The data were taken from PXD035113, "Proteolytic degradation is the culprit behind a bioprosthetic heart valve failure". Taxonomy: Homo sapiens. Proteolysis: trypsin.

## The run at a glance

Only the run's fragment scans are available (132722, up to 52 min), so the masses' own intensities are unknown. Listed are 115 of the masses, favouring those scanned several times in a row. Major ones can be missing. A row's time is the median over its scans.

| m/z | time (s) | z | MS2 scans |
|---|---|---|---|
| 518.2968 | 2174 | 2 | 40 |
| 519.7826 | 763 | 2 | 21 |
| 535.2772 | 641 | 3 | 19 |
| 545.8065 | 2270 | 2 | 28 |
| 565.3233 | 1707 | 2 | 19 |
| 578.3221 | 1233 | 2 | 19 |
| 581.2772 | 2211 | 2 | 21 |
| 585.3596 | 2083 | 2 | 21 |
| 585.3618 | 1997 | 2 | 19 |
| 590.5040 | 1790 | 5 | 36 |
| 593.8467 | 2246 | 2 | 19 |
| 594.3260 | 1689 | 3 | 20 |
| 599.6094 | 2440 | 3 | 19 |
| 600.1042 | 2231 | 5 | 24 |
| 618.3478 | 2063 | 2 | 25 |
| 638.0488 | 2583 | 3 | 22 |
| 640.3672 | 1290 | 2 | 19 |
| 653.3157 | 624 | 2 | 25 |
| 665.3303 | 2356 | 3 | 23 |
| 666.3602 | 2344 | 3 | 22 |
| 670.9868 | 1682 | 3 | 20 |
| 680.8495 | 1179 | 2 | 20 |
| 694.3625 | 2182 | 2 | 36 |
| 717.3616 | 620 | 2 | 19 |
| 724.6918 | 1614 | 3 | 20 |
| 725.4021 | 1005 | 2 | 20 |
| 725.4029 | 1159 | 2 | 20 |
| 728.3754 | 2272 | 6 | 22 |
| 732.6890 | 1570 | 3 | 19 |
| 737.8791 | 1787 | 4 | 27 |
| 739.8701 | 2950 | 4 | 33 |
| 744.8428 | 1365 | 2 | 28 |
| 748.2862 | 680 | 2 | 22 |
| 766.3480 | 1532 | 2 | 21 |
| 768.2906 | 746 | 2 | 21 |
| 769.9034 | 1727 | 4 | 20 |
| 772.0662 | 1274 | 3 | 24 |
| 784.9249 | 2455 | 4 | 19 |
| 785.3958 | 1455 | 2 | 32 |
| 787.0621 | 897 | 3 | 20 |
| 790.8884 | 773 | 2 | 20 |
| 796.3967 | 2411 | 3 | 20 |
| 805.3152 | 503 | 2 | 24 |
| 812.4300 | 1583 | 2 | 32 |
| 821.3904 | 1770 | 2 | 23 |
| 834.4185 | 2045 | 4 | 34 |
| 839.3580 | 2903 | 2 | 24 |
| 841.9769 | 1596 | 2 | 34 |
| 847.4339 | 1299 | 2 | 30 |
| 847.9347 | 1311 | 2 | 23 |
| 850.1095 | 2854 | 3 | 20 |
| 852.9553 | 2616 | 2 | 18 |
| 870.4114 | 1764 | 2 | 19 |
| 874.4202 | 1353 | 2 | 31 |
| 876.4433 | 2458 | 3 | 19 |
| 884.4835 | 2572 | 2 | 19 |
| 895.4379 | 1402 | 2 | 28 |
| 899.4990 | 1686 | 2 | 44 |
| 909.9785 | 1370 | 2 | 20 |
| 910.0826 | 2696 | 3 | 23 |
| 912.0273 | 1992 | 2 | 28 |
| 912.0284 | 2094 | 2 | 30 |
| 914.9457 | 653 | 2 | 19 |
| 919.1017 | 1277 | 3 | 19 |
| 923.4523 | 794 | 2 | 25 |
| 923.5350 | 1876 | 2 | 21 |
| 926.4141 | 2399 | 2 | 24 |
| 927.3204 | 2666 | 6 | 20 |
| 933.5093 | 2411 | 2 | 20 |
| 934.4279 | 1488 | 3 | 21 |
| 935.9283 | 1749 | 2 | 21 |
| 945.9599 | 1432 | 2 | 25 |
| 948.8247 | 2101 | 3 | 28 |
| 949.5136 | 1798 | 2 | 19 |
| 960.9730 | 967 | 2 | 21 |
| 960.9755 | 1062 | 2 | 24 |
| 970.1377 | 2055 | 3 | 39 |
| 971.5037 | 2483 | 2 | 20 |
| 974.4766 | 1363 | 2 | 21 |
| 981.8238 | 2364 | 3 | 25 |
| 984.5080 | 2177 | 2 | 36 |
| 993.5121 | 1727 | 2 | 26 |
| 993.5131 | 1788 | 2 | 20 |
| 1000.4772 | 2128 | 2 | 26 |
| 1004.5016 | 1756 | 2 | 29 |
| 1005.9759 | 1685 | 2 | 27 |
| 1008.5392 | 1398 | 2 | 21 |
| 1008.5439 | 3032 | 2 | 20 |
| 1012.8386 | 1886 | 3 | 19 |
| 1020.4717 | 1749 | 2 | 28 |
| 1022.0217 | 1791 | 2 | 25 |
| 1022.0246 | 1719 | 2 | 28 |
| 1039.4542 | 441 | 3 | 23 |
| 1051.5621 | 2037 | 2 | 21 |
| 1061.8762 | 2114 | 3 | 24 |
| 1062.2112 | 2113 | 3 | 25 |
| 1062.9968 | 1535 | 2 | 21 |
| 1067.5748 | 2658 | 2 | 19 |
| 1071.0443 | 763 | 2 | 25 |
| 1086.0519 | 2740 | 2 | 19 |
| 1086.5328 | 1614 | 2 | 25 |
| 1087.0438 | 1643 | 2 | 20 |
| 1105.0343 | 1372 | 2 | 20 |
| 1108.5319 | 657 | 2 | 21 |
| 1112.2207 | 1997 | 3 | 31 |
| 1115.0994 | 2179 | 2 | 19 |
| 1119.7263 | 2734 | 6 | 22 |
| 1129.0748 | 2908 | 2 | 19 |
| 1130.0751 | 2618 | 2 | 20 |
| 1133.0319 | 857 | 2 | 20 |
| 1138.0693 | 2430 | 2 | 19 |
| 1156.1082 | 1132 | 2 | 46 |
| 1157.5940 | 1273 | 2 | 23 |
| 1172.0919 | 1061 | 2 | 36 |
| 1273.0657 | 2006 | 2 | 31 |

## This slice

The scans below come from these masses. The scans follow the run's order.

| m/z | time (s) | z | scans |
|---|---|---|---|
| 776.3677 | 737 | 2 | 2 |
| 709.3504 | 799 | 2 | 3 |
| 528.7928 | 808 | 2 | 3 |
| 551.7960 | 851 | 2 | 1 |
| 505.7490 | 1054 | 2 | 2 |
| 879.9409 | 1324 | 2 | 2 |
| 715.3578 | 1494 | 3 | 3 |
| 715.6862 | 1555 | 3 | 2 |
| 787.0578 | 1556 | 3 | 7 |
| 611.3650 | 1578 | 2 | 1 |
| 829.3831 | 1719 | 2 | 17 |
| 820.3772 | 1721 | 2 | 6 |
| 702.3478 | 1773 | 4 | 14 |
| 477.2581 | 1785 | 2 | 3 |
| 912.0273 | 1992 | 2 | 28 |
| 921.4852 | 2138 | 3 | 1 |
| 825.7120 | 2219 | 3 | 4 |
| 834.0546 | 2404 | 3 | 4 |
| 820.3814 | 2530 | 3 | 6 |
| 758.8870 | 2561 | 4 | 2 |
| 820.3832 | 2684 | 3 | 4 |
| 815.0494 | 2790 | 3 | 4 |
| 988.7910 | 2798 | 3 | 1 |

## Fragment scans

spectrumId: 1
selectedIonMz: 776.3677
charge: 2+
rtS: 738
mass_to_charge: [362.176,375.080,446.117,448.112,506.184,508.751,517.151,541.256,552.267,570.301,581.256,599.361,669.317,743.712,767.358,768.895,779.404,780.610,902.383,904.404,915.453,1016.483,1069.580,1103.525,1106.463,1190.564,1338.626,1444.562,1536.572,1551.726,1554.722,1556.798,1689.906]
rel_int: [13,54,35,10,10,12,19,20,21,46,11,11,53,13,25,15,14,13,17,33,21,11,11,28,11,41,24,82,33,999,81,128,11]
Fragment assignments:
570.301,y5
915.453,y8
1016.483,y9
508.751,y9²⁺
1103.525,y10
552.267,y10²⁺
1190.564,y11
669.317,y12²⁺
362.176,b3
767.358,p-H2O²⁺
1551.726,p
ID: DVFSSTGC(+57.02)KPNPSR 90%

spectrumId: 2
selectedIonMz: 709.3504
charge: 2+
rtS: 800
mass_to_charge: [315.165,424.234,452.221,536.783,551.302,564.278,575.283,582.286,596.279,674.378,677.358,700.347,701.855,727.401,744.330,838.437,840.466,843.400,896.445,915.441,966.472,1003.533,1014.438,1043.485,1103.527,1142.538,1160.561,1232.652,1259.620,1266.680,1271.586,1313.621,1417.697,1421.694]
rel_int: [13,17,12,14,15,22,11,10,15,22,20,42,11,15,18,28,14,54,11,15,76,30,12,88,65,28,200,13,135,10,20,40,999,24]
Fragment assignments:
674.378,y6
966.472,y8
1103.527,y9
1160.561,y10
1259.620,y11
315.165,b4
452.221,b5
744.330,b7
843.400,b8
1043.485,b10
1142.538,b11
1271.586,b12
1313.621,y12-NH3
700.347,p-H2O²⁺
1417.697,p
ID: SAVGHEYVAEVEK 99%

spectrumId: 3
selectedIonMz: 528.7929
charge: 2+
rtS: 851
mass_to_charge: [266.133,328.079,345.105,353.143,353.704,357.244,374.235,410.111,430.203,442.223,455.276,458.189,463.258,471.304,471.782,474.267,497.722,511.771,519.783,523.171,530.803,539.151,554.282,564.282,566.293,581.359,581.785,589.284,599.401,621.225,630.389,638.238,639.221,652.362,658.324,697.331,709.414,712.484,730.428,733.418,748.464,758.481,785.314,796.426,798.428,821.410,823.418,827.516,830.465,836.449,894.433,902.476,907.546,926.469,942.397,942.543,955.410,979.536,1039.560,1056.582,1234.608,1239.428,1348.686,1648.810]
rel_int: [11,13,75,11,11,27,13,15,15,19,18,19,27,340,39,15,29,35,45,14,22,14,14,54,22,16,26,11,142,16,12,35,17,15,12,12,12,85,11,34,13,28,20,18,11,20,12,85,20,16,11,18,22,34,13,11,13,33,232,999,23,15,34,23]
Fragment assignments:
471.304,y4
599.401,y5
712.484,y6
827.516,y7
942.543,y8
345.105,b3
458.189,b4
463.258,y8-NH3²⁺
328.079,b3-NH3
1056.582,p
ID: NDDLKPAKR 99%

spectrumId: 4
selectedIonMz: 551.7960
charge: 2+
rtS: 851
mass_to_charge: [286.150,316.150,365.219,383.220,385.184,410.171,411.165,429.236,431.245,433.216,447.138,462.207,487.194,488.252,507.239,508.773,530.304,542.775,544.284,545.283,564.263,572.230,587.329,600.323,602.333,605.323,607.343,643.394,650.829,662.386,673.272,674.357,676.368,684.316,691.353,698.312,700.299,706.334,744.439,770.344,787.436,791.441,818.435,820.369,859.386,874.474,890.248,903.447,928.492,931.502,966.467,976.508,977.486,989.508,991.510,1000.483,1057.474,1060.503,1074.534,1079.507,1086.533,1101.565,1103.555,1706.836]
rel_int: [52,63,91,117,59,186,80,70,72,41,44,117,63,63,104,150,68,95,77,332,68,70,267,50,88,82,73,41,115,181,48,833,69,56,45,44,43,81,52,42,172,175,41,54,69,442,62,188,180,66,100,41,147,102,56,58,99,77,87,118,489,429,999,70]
Fragment assignments:
530.304,y4
587.329,y5
674.357,y6
787.436,y7
874.474,y8
989.508,y9
316.150,b3
429.236,b4
928.492,b9
286.150,y2-NH3
ID: LDSISGNLQR 99%

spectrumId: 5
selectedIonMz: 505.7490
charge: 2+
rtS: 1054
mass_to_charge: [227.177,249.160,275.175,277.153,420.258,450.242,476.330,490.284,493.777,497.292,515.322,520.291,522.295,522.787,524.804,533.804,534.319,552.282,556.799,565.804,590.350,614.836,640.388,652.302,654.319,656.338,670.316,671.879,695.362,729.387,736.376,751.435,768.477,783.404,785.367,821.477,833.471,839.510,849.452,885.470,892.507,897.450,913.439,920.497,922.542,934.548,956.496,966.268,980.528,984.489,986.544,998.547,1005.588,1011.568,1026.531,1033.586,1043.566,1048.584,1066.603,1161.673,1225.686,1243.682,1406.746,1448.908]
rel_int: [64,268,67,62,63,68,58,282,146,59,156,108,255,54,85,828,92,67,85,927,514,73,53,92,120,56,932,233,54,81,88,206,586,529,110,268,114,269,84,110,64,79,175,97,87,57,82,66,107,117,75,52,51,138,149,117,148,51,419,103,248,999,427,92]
Fragment assignments:
670.316,y6
783.404,y7
652.302,y6-H2O
ID: GGP(+15.99)ISFSSSR 40%

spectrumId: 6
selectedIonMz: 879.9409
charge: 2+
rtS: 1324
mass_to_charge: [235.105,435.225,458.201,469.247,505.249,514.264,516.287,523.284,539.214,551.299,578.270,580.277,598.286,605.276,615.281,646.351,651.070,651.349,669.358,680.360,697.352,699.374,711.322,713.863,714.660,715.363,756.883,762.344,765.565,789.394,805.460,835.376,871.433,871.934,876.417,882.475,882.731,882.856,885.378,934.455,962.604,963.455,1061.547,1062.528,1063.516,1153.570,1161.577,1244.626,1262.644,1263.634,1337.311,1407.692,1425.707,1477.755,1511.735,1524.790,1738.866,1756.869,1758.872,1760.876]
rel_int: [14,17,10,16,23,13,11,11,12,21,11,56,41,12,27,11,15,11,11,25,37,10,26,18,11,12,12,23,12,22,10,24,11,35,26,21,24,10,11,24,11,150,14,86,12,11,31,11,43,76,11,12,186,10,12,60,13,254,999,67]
Fragment assignments:
523.284,y4
789.394,y6
876.417,y7
963.455,y8
1062.528,y9
1161.577,y10
1262.644,y11
1425.707,y12
1524.790,y13
235.105,b2
598.286,b5
697.352,b6
1511.735,b13
1244.626,y11-H2O
1407.692,y12-H2O
580.277,b5-H2O
669.358,a6
871.433,p-NH3²⁺
1758.872,p
435.225,int. AVYT
ID: YAVYTVVSSHEQFTK 99%

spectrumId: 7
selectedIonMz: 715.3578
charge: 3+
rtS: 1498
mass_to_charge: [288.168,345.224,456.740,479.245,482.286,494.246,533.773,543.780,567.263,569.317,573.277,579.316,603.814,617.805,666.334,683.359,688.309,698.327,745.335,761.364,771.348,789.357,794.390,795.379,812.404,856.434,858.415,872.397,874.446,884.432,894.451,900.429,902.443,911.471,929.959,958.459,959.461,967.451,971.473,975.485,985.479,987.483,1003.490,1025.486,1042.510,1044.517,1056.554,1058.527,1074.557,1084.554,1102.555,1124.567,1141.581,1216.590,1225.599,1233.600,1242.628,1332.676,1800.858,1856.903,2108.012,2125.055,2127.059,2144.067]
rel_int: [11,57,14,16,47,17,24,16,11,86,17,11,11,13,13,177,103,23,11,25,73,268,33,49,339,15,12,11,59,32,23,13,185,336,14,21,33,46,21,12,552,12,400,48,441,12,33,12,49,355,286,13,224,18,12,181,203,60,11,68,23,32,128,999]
Fragment assignments:
345.224,y3
482.286,y4
569.317,y5
683.359,y6
812.404,y7
911.471,y8
1042.510,y9
1141.581,y10
1242.628,y11
573.277,b5
688.309,b6
789.357,b7
902.443,b8
1003.490,b9
1102.555,b10
1233.600,b11
1332.676,b12
900.429,b16²⁺
985.479,b18²⁺
666.334,y6-NH3
794.390,y7-H2O
795.379,y7-NH3
894.451,y8-NH3
1025.486,y9-NH3
1225.599,y11-NH3
771.348,b7-H2O
884.432,b8-H2O
1084.554,b10-H2O
761.364,a7
874.446,a8
1074.557,a10
2144.067,p
ID: MRPSTDTITVMVENSHGLR 99%

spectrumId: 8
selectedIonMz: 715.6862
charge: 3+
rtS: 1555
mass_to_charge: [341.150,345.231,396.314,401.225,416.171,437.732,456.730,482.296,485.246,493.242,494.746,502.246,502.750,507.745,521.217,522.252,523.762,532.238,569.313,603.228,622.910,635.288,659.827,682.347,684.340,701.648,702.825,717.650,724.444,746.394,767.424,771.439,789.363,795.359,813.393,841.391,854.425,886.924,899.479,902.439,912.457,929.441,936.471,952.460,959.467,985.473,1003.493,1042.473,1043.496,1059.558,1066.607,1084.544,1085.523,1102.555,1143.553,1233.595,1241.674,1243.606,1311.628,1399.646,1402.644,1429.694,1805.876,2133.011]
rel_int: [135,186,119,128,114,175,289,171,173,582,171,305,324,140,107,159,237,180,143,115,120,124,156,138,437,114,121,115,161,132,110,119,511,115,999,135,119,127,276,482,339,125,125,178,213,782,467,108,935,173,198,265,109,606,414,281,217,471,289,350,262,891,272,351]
Against scan 7, this peptide measures about 0.99 Da heavier. Recurring here: that scan's b7, b8, b9, b10, b11, y3 and y5. Shifted by that mass: scan 7's y6 to 684.340, y7 to 813.393, y8 to 912.457, y9 to 1043.496, y11 to 1243.606.
Fragment assignments:
345.231,y3
569.313,y5
684.340,y6
813.393,y7
912.457,y8
456.730,y8²⁺
1043.496,y9
522.252,y9²⁺
1243.606,y11
789.363,b7
902.439,b8
1003.493,b9
502.246,b9²⁺
1102.555,b10
1233.595,b11
929.441,b17²⁺
795.359,y7-H2O
985.473,b9-H2O
493.242,b9-H2O²⁺
1084.544,b10-H2O
1085.523,b10-NH3
502.750,b9²⁺+i
ID: MRPSTDTITVMVEN(+0.98)SHGLR 99%

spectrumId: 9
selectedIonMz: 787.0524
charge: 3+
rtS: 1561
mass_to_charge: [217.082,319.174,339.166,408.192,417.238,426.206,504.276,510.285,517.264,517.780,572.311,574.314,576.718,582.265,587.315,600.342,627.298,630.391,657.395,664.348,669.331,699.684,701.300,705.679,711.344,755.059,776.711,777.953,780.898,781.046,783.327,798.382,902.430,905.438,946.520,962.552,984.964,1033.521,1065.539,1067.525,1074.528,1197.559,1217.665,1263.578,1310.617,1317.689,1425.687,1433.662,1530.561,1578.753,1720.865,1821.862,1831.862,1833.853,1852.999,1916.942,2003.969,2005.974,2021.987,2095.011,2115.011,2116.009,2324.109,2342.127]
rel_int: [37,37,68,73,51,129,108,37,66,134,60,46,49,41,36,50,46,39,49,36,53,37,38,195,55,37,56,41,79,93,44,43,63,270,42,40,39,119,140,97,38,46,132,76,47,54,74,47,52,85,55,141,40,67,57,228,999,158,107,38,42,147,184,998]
Fragment assignments: no assignments
ID: no confident match

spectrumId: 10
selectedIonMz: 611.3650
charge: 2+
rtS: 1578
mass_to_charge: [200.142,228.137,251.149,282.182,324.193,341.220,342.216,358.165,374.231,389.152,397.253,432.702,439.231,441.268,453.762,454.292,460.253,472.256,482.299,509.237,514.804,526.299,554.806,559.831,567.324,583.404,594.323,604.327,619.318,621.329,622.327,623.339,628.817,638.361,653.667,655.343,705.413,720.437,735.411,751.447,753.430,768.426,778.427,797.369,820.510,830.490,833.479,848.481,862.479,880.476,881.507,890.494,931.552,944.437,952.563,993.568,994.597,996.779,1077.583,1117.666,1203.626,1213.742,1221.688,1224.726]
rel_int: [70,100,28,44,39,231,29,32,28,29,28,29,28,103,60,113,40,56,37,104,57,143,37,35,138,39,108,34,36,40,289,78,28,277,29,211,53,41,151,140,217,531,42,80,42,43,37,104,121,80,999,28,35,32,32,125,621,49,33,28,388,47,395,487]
Fragment assignments:
397.253,y3
526.299,y4
655.343,y5
768.426,y6
881.507,y7
994.597,y8
228.137,b2
341.220,b3
324.193,b3-NH3
200.142,a2
509.237,int. LEEH
ID: NLIILEEHLK 99%

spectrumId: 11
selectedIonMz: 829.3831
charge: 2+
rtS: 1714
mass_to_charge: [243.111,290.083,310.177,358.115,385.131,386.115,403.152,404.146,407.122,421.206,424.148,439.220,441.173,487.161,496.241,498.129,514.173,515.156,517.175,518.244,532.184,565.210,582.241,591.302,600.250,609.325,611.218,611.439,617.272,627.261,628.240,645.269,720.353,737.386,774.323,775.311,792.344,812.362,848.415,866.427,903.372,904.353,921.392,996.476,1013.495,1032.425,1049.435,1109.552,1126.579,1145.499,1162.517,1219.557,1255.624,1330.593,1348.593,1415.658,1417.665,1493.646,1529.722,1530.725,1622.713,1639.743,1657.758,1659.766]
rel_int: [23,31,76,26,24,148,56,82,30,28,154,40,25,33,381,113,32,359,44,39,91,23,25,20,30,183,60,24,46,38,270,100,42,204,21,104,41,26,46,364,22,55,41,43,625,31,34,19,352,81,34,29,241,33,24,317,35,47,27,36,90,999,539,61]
Fragment assignments:
310.177,y2
439.220,y3
496.241,y4
609.325,y5
737.386,y6
866.427,y7
1013.495,y8
1126.579,y9
1255.624,y10
1415.658,y11
243.111,b2
532.184,b4
645.269,b5
792.344,b6
921.392,b7
1049.435,b8
1162.517,b9
1219.557,b10
1348.593,b11
421.206,y3-H2O
720.353,y6-NH3
848.415,y7-H2O
996.476,y8-NH3
1109.552,y9-NH3
385.131,b3-H2O
386.115,b3-NH3
514.173,b4-H2O
515.156,b4-NH3
627.261,b5-H2O
628.240,b5-NH3
774.323,b6-H2O
775.311,b6-NH3
903.372,b7-H2O
904.353,b7-NH3
1032.425,b8-NH3
1145.499,b9-NH3
1330.593,b11-H2O
1493.646,b12-H2O
617.272,a5
1657.758,p
290.083,int. C(+57.02)E
ID: QNC(+57.02)ELFEQLGEYK 99%

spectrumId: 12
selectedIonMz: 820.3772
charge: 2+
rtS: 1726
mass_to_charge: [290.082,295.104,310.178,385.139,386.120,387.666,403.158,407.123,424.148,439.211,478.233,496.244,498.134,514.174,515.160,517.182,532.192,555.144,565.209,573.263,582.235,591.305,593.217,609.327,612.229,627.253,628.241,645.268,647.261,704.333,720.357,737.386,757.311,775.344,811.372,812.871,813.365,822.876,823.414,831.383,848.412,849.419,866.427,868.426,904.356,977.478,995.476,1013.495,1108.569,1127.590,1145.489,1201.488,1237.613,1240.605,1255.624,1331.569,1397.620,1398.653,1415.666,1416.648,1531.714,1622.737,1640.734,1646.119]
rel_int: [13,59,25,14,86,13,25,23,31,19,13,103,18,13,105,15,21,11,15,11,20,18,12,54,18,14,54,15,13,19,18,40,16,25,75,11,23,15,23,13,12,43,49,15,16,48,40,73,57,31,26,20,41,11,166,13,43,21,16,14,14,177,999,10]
Fragment assignments: no assignments
ID: no confident match

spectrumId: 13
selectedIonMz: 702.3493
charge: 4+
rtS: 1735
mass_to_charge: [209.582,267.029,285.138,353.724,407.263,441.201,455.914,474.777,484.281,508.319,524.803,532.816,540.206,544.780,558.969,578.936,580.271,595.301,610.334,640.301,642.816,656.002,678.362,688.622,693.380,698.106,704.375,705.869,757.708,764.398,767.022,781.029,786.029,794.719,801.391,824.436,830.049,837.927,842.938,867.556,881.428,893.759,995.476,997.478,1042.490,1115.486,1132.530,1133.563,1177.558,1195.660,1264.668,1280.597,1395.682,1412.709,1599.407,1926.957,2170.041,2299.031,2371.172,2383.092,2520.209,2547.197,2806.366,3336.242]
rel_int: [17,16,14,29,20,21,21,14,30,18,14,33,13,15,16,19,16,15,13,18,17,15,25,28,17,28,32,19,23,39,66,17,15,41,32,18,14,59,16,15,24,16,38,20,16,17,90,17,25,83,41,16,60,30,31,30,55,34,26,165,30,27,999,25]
Fragment assignments:
407.263,y3
508.319,y4
995.476,y8
1132.530,y9
640.301,y10²⁺
532.816,b9²⁺
1195.660,b10
678.362,b11²⁺
764.398,b13²⁺
837.927,b14²⁺
1926.957,b16
2170.041,b18
2299.031,b19
767.022,b19³⁺
2547.197,b21
1115.486,y9-NH3
2383.092,b20-NH3
2806.366,p
441.201,int. PEVD
ID: RLVRPEVDVMC(+57.02)TAFHDNEETFLK 99%

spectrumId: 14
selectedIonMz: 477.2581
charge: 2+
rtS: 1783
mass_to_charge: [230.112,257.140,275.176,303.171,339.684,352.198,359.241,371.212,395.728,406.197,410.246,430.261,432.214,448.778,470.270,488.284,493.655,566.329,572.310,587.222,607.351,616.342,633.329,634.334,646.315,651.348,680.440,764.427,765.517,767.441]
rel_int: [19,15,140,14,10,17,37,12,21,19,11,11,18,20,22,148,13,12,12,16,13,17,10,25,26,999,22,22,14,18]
Fragment assignments: no assignments
ID: no confident match

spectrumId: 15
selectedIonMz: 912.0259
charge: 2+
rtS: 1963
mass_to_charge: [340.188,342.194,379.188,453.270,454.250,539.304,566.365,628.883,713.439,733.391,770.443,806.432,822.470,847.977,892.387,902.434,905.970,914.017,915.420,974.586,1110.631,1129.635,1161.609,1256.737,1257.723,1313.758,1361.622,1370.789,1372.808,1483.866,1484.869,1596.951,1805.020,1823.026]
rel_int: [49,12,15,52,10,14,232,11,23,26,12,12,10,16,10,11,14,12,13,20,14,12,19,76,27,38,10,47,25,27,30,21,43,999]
Fragment assignments:
566.365,y5
713.439,y6
1256.737,y11
628.883,y11²⁺
1313.758,y12
1370.789,y13
1483.866,y14
1596.951,y15
340.188,b3
453.270,b4
1110.631,b11
733.391,b8-H2O
1484.869,y14+i
ID: PELLGGPSVFLFPPKPK 45%; or PELLGGPSVFIFPPKPK 45%
Mass alone cannot separate the I and L versions.

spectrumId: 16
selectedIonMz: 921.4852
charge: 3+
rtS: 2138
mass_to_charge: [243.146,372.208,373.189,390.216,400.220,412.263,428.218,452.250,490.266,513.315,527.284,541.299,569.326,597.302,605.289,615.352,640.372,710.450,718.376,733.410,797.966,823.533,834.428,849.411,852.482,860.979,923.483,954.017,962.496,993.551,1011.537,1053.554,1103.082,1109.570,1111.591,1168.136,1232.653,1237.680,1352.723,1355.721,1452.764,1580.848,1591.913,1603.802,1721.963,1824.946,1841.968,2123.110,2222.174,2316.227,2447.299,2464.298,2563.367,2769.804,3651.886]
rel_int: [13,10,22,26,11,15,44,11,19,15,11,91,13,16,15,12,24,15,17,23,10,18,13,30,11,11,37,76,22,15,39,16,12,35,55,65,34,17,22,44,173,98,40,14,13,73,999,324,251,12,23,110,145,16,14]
Fragment assignments:
710.450,y7
823.533,y8
1591.913,y15
860.979,y16²⁺
954.017,y18²⁺
1011.537,y19²⁺
2123.110,y20
2222.174,y21
1111.591,y21²⁺
1168.136,y22²⁺
2464.298,y23
1232.653,y23²⁺
2563.367,y24
428.218,b4
541.299,b5
640.372,b6
852.482,y16-NH3²⁺
1053.554,y20-NH3²⁺
1103.082,y21-NH3²⁺
2447.299,y23-NH3
400.220,a4
373.189,int. MIQ
ID: AQVEIVTDGEEPAEMIQVLGPKPALK 90%

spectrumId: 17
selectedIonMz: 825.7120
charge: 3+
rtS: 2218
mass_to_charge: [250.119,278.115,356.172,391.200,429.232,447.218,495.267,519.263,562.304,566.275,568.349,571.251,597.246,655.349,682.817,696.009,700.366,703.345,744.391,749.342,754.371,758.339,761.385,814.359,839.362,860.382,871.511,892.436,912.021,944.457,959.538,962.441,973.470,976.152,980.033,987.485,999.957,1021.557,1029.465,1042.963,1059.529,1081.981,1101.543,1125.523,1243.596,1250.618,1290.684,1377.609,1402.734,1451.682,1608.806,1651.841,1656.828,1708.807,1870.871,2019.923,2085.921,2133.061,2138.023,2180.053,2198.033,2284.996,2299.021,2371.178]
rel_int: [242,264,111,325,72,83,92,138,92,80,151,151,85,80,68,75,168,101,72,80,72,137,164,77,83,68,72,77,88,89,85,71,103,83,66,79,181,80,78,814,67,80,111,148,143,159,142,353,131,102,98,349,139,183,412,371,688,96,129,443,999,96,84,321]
Fragment assignments:
519.263,y4
597.246,y9²⁺
1377.609,y11
1042.963,y17²⁺
2198.033,y18
278.115,b2
391.200,b3
2180.053,y18-H2O
839.362,b7-NH3
2085.921,b17-H2O
250.119,a2
ID: NYISQYSEIAIQM(+15.99)MMHM(+15.99)QPK 40%; or NYISQYSEIAIQMM(+15.99)MHM(+15.99)QPK 25%; or NYISQYSEIAIQMMM(+15.99)HM(+15.99)QPK 15%
Too few site-determining ions to place the modification firmly.

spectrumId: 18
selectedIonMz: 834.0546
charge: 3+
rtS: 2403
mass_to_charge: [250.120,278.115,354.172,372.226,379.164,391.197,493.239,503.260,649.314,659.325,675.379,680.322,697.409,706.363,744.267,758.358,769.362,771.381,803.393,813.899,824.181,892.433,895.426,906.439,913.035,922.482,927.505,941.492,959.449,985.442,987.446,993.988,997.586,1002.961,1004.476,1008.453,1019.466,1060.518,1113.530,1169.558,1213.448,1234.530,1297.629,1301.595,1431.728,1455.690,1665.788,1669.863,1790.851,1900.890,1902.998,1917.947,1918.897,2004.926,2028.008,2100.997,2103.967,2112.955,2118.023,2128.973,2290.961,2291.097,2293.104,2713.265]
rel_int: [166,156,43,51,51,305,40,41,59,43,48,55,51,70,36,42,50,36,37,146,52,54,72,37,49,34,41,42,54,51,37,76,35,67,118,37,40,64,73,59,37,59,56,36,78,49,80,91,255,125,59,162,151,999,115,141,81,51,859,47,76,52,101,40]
Fragment assignments:
372.226,y3
503.260,y4
771.381,y6
758.358,y12²⁺
278.115,b2
391.197,b3
769.362,b6
985.442,b8
1169.558,b10
2128.973,b17
813.899,y13-H2O²⁺
2004.926,y16-H2O
1002.961,y16-H2O²⁺
250.120,a2
379.164,int. SQY
ID: NYISQYSEIAIQM(+57.02)MMHMQPK 15%; or NYISQYSEIAIQMM(+57.02)MHMQPK 15%; or NYISQYSEIAIQMMMH(+57.02)MQPK 5%
Too few site-determining ions to place the modification firmly.

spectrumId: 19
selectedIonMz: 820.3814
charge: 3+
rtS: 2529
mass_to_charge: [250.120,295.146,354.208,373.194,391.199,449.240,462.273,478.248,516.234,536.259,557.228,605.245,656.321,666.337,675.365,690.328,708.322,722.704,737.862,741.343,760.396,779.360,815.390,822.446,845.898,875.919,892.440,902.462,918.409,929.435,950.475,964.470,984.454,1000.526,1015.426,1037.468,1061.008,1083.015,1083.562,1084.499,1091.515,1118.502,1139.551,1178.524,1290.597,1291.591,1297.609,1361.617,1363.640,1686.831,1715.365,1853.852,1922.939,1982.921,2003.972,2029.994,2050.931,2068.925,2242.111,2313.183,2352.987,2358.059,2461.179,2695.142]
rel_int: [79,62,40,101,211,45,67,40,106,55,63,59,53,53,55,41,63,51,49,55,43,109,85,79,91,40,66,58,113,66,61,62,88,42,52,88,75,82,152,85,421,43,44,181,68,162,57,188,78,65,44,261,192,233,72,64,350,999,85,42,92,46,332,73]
Fragment assignments:
656.321,y5
918.409,y7
1290.597,y10
1361.617,y11
737.862,y12²⁺
845.898,y14²⁺
1853.852,y15
2068.925,y17
1091.515,y18²⁺
391.199,b3
2050.931,y17-H2O
1083.015,y18-NH3²⁺
373.194,b3-H2O
250.120,a2
ID: NYISQYSEIAIQMMMHM(+15.99)QPK 85%

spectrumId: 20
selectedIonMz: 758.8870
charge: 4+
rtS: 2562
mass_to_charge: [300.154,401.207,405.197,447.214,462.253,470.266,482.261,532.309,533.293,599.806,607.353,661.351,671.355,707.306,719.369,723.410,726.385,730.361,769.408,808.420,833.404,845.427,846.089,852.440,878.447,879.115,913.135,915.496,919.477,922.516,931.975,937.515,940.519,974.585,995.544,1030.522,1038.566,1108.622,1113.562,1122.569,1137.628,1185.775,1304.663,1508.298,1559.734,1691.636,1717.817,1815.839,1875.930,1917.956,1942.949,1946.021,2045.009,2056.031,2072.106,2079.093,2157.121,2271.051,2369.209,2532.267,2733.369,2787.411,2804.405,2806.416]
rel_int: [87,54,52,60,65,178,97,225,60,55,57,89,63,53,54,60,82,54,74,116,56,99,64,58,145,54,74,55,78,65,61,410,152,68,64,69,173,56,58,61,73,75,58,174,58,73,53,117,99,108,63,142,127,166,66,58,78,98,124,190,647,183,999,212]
Fragment assignments:
532.309,y6
661.351,y7
808.420,y8
1122.569,y11
1815.839,y17
719.369,y20³⁺
2733.369,y25
2804.405,y26
300.154,b3
401.207,b4
482.261,b5-H2O
730.361,b14-NH3²⁺
ID: DLATVYVDVLKDSGRDYVSQFEGSALGK 90%

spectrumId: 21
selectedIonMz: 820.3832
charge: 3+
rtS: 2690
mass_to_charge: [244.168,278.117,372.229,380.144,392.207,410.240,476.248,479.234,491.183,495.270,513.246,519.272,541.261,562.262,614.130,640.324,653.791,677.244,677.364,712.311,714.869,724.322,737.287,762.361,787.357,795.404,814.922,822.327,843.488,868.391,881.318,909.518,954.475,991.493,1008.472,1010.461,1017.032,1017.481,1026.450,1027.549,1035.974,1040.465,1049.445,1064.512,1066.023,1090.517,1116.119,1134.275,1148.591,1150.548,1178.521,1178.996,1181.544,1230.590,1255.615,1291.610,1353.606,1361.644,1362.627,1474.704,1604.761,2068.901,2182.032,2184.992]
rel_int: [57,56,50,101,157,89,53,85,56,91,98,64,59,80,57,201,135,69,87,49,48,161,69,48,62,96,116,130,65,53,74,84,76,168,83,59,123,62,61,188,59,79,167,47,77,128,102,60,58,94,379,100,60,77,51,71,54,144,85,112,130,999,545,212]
Fragment assignments:
244.168,y2
372.229,y3
640.324,y5
787.357,y6
1049.445,y8
1361.644,y11
1474.704,y12
2068.901,y17
2182.032,y18
278.117,b2
1026.450,y17-NH3²⁺
ID: NYISQYSEIAIQMMM(+15.99)HMQPK 70%; or NYISQYSEIAIQM(+15.99)MMHMQPK 5%; or NYISQYSEIAIQMM(+15.99)MHMQPK 5%
Too few site-determining ions to place the modification firmly.

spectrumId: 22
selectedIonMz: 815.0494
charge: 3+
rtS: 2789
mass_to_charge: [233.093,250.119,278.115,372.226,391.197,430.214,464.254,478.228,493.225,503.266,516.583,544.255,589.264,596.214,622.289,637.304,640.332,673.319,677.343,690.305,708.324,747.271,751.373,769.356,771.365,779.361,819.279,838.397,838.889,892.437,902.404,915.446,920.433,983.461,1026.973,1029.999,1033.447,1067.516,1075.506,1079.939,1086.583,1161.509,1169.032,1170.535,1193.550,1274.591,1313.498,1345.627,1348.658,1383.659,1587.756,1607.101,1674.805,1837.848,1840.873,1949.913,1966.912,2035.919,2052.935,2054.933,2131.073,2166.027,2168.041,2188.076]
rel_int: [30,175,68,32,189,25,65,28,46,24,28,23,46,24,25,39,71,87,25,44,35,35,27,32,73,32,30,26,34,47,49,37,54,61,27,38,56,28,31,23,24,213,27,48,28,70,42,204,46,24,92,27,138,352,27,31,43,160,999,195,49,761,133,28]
Compared with scan 19, the neutral mass is about 16.00 Da lighter. The peaks in common include that scan's b3. Moved by the same mass: that scan's y5 to 640.332, y7 to 902.404, y10 to 1274.591, y11 to 1345.627, y15 to 1837.848.
Fragment assignments:
372.226,y3
503.266,y4
640.332,y5
771.365,y6
902.404,y7
1033.447,y8
1161.509,y9
1274.591,y10
1345.627,y11
673.319,y11²⁺
1587.756,y13
1674.805,y14
1837.848,y15
983.461,y16²⁺
2052.935,y17
1026.973,y17²⁺
2166.027,y18
278.115,b2
391.197,b3
478.228,b4
769.356,b6
2035.919,y17-NH3
589.264,b5-NH3
250.119,a2
ID: NYISQYSEIAIQMMMHMQPK 99%

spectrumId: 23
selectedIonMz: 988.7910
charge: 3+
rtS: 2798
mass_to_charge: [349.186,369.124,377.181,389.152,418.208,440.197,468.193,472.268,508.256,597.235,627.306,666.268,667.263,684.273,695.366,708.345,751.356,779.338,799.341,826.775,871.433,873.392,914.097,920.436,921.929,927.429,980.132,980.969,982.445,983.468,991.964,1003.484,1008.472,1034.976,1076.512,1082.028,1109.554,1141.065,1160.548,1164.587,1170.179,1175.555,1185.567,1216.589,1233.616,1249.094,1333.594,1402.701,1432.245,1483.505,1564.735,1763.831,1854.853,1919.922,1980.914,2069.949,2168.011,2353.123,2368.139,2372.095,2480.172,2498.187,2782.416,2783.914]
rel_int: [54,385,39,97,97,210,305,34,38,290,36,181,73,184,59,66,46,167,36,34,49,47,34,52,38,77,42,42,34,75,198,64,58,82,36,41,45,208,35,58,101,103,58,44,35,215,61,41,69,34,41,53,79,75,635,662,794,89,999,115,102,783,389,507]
Fragment assignments:
708.345,y12²⁺
927.429,y15²⁺
1034.976,y17²⁺
2168.011,y18
1141.065,y19²⁺
2368.139,y20
1249.094,y21²⁺
369.124,b3
468.193,b4
597.235,b5
684.273,b6
983.468,b9
982.445,y8-NH3
1175.555,y20-H2O²⁺
2480.172,y21-NH3
666.268,b6-H2O
779.338,b7-H2O
440.197,a4
349.186,int. YGK
377.181,int. FQT
389.152,int. C(+57.02)VE
ID: (-18.01)-EPC(+57.02)VESLVSQYFQTVTDYGKDLM(+15.99)EK 40%

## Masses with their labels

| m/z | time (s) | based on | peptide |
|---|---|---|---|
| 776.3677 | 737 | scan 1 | DVFSSTGC(+57.02)KPNPSR |
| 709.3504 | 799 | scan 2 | SAVGHEYVAEVEK |
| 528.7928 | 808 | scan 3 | NDDLKPAKR |
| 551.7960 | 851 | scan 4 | LDSISGNLQR |
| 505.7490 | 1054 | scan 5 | GGP(+15.99)ISFSSSR (only a guess) |
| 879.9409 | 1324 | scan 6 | YAVYTVVSSHEQFTK |
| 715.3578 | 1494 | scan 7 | MRPSTDTITVMVENSHGLR |
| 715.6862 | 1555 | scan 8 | MRPSTDTITVMVEN(+0.98)SHGLR |
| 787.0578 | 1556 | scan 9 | no label |
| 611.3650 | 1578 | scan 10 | NLIILEEHLK |
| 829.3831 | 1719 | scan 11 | QNC(+57.02)ELFEQLGEYK |
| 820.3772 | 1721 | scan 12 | no label |
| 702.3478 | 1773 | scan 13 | RLVRPEVDVMC(+57.02)TAFHDNEETFLK |
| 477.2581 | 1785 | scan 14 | no label |
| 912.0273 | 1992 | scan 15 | PELLGGPSVFLFPPKPK (I or L uncertain) |
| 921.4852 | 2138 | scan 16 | AQVEIVTDGEEPAEMIQVLGPKPALK |
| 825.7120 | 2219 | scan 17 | NYISQYSEIAIQM(+15.99)MMHM(+15.99)QPK (only a guess) |
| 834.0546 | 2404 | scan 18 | NYISQYSEIAIQM(+57.02)MMHMQPK (only a guess) |
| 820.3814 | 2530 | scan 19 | NYISQYSEIAIQMMMHM(+15.99)QPK |
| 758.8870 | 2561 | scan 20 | DLATVYVDVLKDSGRDYVSQFEGSALGK |
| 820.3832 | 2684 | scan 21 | NYISQYSEIAIQMMM(+15.99)HMQPK (site uncertain) |
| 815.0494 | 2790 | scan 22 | NYISQYSEIAIQMMMHMQPK |
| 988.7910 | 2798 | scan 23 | (-18.01)-EPC(+57.02)VESLVSQYFQTVTDYGKDLM(+15.99)EK (only a guess) |